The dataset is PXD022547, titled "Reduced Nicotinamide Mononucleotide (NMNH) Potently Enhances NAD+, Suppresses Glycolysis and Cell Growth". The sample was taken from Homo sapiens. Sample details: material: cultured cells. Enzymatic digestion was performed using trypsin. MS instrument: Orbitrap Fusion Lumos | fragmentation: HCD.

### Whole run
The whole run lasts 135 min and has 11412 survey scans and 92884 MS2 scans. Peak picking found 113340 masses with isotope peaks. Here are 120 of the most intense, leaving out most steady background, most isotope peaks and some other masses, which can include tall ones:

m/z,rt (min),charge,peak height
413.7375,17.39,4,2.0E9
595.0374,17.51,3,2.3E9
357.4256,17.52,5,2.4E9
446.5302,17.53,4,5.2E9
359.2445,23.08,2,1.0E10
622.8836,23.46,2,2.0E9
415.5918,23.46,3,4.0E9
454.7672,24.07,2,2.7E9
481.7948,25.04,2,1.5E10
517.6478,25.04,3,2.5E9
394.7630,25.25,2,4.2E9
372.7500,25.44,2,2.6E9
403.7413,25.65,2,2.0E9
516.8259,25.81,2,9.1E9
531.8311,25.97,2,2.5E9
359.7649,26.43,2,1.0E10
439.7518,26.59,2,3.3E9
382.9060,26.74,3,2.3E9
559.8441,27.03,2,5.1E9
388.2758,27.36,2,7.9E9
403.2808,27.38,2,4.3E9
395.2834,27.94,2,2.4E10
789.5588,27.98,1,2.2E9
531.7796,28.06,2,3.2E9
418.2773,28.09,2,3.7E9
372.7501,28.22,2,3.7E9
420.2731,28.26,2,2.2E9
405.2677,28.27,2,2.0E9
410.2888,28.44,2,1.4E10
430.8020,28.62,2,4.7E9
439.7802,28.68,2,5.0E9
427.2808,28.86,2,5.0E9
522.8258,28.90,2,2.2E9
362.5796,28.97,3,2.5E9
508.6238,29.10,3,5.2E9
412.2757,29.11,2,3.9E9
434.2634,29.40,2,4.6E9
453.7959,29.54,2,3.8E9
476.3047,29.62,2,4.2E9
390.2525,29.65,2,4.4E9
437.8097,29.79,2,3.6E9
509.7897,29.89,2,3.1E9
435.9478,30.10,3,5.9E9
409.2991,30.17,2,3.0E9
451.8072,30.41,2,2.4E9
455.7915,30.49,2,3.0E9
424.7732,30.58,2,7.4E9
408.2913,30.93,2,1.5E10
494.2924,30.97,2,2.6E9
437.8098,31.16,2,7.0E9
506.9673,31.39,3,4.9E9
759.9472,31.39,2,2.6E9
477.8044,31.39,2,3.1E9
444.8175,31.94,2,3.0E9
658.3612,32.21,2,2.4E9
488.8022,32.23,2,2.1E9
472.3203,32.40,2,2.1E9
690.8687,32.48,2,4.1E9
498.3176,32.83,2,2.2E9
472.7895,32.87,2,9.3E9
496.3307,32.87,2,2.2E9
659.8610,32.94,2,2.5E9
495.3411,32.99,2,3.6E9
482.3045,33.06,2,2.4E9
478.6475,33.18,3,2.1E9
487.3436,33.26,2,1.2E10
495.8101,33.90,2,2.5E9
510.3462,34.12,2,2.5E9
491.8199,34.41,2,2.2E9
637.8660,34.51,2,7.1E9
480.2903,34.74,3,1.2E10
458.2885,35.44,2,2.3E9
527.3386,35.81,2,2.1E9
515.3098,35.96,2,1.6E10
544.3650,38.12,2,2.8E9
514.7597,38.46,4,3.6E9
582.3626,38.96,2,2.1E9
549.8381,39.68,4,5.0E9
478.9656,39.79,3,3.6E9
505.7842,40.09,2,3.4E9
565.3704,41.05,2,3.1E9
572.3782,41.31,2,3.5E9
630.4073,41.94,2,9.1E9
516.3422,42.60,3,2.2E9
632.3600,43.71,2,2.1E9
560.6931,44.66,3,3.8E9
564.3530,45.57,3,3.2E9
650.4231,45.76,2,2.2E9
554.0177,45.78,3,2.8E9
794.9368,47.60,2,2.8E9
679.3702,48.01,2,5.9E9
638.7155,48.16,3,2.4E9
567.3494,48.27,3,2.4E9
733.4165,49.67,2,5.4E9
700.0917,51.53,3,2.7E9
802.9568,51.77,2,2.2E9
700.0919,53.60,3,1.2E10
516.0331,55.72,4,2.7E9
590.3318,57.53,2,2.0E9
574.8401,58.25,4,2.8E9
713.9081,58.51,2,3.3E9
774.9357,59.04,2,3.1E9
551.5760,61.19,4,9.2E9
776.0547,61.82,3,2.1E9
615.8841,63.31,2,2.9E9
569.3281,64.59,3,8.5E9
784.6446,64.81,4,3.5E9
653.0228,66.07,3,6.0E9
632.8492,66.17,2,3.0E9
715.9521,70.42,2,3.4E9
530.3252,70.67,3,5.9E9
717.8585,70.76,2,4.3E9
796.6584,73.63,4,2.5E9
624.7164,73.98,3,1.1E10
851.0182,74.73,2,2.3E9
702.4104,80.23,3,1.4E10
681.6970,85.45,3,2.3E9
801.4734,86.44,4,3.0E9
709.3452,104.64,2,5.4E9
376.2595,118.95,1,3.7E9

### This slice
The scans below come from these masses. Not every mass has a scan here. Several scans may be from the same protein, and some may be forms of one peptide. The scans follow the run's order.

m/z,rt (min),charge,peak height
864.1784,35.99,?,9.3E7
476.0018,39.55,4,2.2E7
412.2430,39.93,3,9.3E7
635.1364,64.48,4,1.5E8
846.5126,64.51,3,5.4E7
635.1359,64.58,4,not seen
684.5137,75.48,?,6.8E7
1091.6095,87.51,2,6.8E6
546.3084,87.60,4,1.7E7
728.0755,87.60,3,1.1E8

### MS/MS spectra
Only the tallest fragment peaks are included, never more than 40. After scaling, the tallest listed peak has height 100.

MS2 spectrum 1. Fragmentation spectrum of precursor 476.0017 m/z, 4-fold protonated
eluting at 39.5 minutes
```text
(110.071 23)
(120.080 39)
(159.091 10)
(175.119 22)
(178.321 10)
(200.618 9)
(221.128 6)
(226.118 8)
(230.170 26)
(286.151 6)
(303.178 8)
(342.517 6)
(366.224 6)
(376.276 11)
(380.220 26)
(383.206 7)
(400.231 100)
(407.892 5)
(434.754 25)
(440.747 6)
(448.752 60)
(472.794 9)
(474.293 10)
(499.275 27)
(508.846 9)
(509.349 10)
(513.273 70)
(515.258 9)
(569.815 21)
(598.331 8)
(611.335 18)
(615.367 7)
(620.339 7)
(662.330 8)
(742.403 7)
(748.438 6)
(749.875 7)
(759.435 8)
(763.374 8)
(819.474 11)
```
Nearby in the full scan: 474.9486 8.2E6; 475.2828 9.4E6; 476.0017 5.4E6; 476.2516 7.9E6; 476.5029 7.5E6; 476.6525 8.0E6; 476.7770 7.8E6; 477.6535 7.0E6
Interpreted peaks:
ion	m/z
imm(H)	110.071
imm(F)	120.080
y1	175.119
y3 2+	200.618
internal PQ	226.118
cleaved tag	230.170
y2-NH3	286.151
y2	303.178
b6 3+	342.517
b4 2+	380.220
y3-NH3	383.206
y3	400.231
b5 2+	448.752
b6 2+	513.273
y4	515.258
b7 2+	569.815
b8-H2O 2+	611.335
b8 2+	620.339
y5	662.330
b4-NH3	742.403
b4	759.435
y6	763.374
Assignment: (tmt)-RFPEHELTFDPQR (99%)
From: Hypoxia up-regulated protein 1 (HYOU1, Q9Y4L1)

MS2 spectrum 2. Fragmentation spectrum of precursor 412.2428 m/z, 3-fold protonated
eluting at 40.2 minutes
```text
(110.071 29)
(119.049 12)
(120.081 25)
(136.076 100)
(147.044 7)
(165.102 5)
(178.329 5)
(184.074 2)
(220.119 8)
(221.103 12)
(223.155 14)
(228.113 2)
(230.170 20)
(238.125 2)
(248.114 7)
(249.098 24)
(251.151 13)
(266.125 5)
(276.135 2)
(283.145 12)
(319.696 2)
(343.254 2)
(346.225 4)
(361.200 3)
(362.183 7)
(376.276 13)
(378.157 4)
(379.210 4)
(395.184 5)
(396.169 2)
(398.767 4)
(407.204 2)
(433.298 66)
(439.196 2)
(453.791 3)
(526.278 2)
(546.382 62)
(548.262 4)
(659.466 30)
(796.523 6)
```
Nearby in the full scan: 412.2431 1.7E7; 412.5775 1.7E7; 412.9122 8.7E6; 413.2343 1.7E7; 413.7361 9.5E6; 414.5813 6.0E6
Interpreted peaks:
ion	m/z
imm(H)	110.071
imm(F)	120.081
imm(Y)	136.076
internal HL-CO	223.155
cleaved tag	230.170
internal HL	251.151
internal QH	266.125
internal FQ	276.135
a2	283.145
y1	376.276
internal QHL	379.210
y5 2+	398.767
y2	433.298
b3	439.196
internal FQHL	526.278
y3	546.382
y4	659.466
y5	796.523
Assignment: YFQHLLGK(tmt) (99%)
From: Hypoxia up-regulated protein 1 (HYOU1, Q9Y4L1)

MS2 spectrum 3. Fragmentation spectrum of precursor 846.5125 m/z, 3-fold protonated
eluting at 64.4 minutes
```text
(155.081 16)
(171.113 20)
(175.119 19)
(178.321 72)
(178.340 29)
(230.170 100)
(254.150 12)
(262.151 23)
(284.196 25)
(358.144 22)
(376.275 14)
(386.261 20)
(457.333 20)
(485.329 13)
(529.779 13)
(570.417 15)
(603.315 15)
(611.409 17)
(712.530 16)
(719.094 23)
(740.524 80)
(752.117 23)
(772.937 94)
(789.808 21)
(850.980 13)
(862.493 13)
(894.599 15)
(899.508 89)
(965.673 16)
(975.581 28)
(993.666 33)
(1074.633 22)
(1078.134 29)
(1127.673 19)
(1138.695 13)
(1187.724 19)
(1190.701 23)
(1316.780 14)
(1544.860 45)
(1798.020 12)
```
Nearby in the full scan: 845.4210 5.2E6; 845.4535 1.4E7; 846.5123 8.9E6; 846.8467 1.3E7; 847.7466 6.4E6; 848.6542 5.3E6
Interpreted peaks:
ion	m/z
internal PG	155.081
b2	171.113
y1	175.119
cleaved tag	230.170
internal PGV	254.150
y2	262.151
b3	284.196
internal PME	358.144
internal VK(tmt)	457.333
internal IVK(tmt)	570.417
internal VK(tmt)PG	611.409
a5	712.530
b5	740.524
y16 3+	752.117
y11 2+	772.937
y17 3+	789.808
y13 2+	850.980
y5	862.493
b7	894.599
y14 2+	899.508
a8	965.673
y6	975.581
b8	993.666
y15 2+	1078.134
y16 2+	1127.673
b17 2+	1138.695
y8	1187.724
y9	1316.780
y11	1544.860
y14	1798.020
Assignment: VAIVK(tmt)PGVPMEIVLNK(tmt)ESR (99%)
From: Hypoxia up-regulated protein 1 (HYOU1, Q9Y4L1)

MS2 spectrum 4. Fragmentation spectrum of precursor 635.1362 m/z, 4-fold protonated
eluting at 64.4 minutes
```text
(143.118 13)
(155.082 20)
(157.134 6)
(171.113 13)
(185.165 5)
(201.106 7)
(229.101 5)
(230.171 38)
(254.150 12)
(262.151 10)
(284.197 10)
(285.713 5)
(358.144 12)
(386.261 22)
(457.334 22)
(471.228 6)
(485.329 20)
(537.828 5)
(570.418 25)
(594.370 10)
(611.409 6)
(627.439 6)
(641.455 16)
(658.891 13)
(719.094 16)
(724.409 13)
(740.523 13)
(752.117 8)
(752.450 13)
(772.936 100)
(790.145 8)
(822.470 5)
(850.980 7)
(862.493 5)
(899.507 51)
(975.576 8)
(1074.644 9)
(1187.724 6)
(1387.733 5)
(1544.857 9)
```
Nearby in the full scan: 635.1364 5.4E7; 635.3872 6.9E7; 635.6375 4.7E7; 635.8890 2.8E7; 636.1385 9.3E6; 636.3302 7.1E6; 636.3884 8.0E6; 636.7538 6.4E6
Same neutral mass as scan 3, in a different charge state and at about the same time. Shared peaks include scan 3's y5, y6, y8, y11, y11 2+, y13 2+, y14 2+ and y16 3+.
Interpreted peaks:
ion	m/z
a2	143.118
internal PG	155.082
b2	171.113
internal PM-CO	201.106
internal PM	229.101
cleaved tag	230.171
internal PGV	254.150
y2	262.151
b3	284.197
internal PME	358.144
internal VK(tmt)	457.334
internal PMEI	471.228
y7 2+	537.828
internal IVK(tmt)	570.418
y8 2+	594.370
internal VK(tmt)PG	611.409
internal AIVK(tmt)	641.455
y9 2+	658.891
y15 3+	719.094
y10 2+	724.409
b5	740.523
y16 3+	752.117
y16 3+ isotope	752.450
y11 2+	772.936
y12 2+	822.470
y13 2+	850.980
y5	862.493
y14 2+	899.507
y6	975.576
y7	1074.644
y8	1187.724
y11	1544.857
Assignment: VAIVK(tmt)PGVPMEIVLNK(tmt)ESR (99%)
From: Hypoxia up-regulated protein 1 (HYOU1, Q9Y4L1)

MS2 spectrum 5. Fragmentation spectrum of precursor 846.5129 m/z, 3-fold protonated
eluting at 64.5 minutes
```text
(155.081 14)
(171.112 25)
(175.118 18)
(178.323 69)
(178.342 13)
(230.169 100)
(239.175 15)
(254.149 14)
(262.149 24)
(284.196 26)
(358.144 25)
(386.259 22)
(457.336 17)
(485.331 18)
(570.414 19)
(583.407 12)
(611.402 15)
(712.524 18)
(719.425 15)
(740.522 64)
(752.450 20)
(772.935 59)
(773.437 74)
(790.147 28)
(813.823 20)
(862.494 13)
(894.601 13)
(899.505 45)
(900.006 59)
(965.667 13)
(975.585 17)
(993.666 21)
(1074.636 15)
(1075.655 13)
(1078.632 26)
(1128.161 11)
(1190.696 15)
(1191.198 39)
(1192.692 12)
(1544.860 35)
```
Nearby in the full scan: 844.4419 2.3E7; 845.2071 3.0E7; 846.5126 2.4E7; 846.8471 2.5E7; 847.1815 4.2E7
The same neutral mass as scan 4, at another charge and at about the same time. Shared peaks include scan 4's b5, y2, y5, y6, y7, y11, y11 2+ and y14 2+.
Interpreted peaks:
ion	m/z
b2	171.112
y1	175.118
cleaved tag	230.169
internal PGV	254.149
y2	262.149
b3	284.196
internal PME	358.144
internal IVK(tmt)	570.414
internal VK(tmt)PG	611.402
a5	712.524
b5	740.522
y11 2+	772.935
y11 2+ isotope	773.437
y5	862.494
b7	894.601
y14 2+	899.505
y14 2+ isotope	900.006
a8	965.667
y6	975.585
b8	993.666
y7	1074.636
y11	1544.860
Assignment: VAIVK(tmt)PGVPMEIVLNK(tmt)ESR (99%)
From: Hypoxia up-regulated protein 1 (HYOU1, Q9Y4L1)

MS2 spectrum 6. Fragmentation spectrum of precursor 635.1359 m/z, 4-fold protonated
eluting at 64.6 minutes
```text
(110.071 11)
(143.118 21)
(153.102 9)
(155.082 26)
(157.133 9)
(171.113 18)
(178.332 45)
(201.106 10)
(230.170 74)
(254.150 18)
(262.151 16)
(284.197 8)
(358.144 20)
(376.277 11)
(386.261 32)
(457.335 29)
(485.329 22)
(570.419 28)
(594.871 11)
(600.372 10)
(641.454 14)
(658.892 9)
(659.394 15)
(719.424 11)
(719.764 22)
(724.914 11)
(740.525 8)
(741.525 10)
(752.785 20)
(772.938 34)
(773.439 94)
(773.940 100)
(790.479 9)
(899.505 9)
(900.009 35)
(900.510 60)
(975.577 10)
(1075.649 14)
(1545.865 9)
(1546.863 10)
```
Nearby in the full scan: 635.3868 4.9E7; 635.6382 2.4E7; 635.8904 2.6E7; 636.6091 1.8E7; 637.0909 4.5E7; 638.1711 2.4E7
The same neutral mass as scan 3, in a different charge state and at about the same time. Shared peaks include that scan's b2, b3, b5, y2, y6, y11 2+ and y14 2+.
Interpreted peaks:
ion	m/z
a2	143.118
b2-H2O	153.102
b2	171.113
cleaved tag	230.170
y2	262.151
b3	284.197
y9 2+	658.892
y9 2+ isotope	659.394
b5	740.525
y11 2+	772.938
y14 2+	899.505
y6	975.577
Assignment: VAIVK(tmt)PGVPMEIVLNK(tmt)ESR (90%)
From: Hypoxia up-regulated protein 1 (HYOU1, Q9Y4L1)

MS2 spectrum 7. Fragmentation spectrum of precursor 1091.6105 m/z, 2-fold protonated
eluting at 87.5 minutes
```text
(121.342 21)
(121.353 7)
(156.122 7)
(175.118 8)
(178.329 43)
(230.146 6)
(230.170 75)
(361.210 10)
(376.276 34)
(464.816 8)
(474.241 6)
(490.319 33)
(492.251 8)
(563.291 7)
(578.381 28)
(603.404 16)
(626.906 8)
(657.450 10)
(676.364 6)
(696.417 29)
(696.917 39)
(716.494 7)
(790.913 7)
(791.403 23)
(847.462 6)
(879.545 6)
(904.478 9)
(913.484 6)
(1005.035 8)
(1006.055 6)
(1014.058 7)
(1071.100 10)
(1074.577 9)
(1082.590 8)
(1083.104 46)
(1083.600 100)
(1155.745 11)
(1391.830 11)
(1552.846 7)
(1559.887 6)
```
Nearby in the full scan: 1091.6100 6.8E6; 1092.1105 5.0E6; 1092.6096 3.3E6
Interpreted peaks:
ion	m/z
cleaved tag	230.170
b1	361.210
y1	376.276
b2-H2O	474.241
y2	490.319
b2	492.251
b3	563.291
y3	603.404
b4	676.364
y9 2+	696.417
y9 2+ isotope	696.917
y4	716.494
b5	791.403
y5	879.545
prec-H2O 2+	1082.590
prec-NH3 2+	1083.104
prec-NH3 2+ isotope	1083.600
y9	1391.830
Assignment: (tmt)-MMALDREVQYLLNK(tmt) (99%)
From: Hypoxia up-regulated protein 1 (HYOU1, Q9Y4L1)

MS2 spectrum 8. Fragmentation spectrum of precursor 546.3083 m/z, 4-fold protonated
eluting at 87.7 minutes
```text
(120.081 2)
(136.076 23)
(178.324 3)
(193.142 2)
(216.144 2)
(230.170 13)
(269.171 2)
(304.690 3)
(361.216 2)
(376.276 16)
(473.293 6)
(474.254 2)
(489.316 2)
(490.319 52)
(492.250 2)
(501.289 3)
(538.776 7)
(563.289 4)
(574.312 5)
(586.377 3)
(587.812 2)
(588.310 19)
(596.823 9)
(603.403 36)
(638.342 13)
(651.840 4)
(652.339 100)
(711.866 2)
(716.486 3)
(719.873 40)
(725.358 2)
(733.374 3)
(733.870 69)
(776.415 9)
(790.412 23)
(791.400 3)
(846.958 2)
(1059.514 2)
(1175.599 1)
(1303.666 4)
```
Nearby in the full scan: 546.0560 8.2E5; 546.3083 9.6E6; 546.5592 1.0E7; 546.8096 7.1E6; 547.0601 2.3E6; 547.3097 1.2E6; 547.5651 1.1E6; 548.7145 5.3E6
The same neutral mass as scan 7, at another charge and at about the same time. Recurring here: that scan's b2, b3, b5, y1, y2, y3 and y4.
Interpreted peaks:
ion	m/z
imm(Y)	136.076
cleaved tag	230.170
y1	376.276
y2-NH3	473.293
b6 2+	474.254
y2	490.319
b2	492.250
b7 2+	538.776
b3	563.289
y3-NH3	586.377
b8 2+	588.310
y3	603.403
b9 2+	652.339
y4	716.486
b10-NH3 2+	725.358
b10 2+	733.870
b11 2+	790.412
b5	791.400
b12 2+	846.958
b7-NH3	1059.514
b9	1303.666
Assignment: (tmt)-MMALDREVQYLLNK(tmt) (99%)
From: Hypoxia up-regulated protein 1 (HYOU1, Q9Y4L1)

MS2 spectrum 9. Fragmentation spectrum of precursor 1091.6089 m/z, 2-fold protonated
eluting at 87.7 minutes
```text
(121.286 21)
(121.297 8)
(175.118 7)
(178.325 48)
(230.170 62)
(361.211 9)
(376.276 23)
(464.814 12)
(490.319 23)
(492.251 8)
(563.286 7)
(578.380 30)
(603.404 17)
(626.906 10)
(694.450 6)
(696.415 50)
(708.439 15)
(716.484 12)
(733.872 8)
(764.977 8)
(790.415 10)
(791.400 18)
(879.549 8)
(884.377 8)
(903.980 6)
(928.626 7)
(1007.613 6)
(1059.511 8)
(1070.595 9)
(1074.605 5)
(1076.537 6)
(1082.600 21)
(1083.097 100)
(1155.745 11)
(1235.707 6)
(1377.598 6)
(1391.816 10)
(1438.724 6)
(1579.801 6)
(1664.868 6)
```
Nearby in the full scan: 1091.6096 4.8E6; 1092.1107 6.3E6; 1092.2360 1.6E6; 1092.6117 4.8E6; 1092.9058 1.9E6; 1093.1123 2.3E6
Same neutral mass as scan 8, in a different charge state and at about the same time. Recurring here: scan 8's b3, b5, b10 2+, b11 2+, y1, y2, y3 and y4.
Interpreted peaks:
ion	m/z
cleaved tag	230.170
b1	361.211
y1	376.276
y2	490.319
b2	492.251
b3	563.286
y3	603.404
y9 2+	696.415
y4	716.484
b10 2+	733.872
b11 2+	790.415
b5	791.400
y5	879.549
b13 2+	903.980
y6	1007.613
b7-NH3	1059.511
b7	1076.537
prec-H2O 2+	1082.600
prec-NH3 2+	1083.097
y8	1235.707
y9	1391.816
b11	1579.801
Assignment: (tmt)-MMALDREVQYLLNK(tmt) (99%)
From: Hypoxia up-regulated protein 1 (HYOU1, Q9Y4L1)

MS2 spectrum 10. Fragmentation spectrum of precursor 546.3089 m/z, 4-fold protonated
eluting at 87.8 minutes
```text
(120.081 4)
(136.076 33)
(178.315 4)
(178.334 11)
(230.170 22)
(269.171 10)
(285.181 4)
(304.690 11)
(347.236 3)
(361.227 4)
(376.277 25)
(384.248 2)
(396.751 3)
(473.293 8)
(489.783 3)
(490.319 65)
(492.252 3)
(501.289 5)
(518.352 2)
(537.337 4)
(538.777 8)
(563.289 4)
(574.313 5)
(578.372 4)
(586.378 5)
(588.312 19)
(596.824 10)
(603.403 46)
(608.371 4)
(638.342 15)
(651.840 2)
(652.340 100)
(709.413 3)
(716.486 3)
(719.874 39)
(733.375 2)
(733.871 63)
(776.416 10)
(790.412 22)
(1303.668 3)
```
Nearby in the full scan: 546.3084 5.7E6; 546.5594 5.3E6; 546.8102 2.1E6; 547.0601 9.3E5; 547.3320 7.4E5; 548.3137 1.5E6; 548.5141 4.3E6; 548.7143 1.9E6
Same neutral mass as scan 7, in a different charge state and at about the same time. The peaks in common include that scan's b2, b3, y1, y2, y3 and y4.
Interpreted peaks:
ion	m/z
imm(Y)	136.076
cleaved tag	230.170
y1	376.277
y2-NH3	473.293
y2	490.319
b2	492.252
b7 2+	538.777
b3	563.289
y3-NH3	586.378
b8 2+	588.312
y3	603.403
b9 2+	652.340
y4	716.486
b10 2+	733.871
b11 2+	790.412
b9	1303.668
Assignment: (tmt)-MMALDREVQYLLNK(tmt) (99%)
From: Hypoxia up-regulated protein 1 (HYOU1, Q9Y4L1)

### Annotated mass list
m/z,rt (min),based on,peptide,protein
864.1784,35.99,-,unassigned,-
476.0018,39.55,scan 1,(tmt)-RFPEHELTFDPQR,HYOU1
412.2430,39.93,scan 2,YFQHLLGK(tmt),HYOU1
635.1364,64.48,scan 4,VAIVK(tmt)PGVPMEIVLNK(tmt)ESR,HYOU1
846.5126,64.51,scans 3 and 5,VAIVK(tmt)PGVPMEIVLNK(tmt)ESR,HYOU1
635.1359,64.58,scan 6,VAIVK(tmt)PGVPMEIVLNK(tmt)ESR,HYOU1
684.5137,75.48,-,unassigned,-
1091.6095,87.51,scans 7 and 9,(tmt)-MMALDREVQYLLNK(tmt),HYOU1
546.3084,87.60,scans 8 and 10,(tmt)-MMALDREVQYLLNK(tmt),HYOU1
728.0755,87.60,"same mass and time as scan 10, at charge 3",(tmt)-MMALDREVQYLLNK(tmt),HYOU1

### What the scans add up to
- Scans 1, 2, 3, 4, 5, 6, 7, 8, 9 and 10: 4 peptides of Hypoxia up-regulated protein 1 (HYOU1, Q9Y4L1). These scans cover residues 47-65, 99-106, 119-131 and 895-908 of its 999 residues.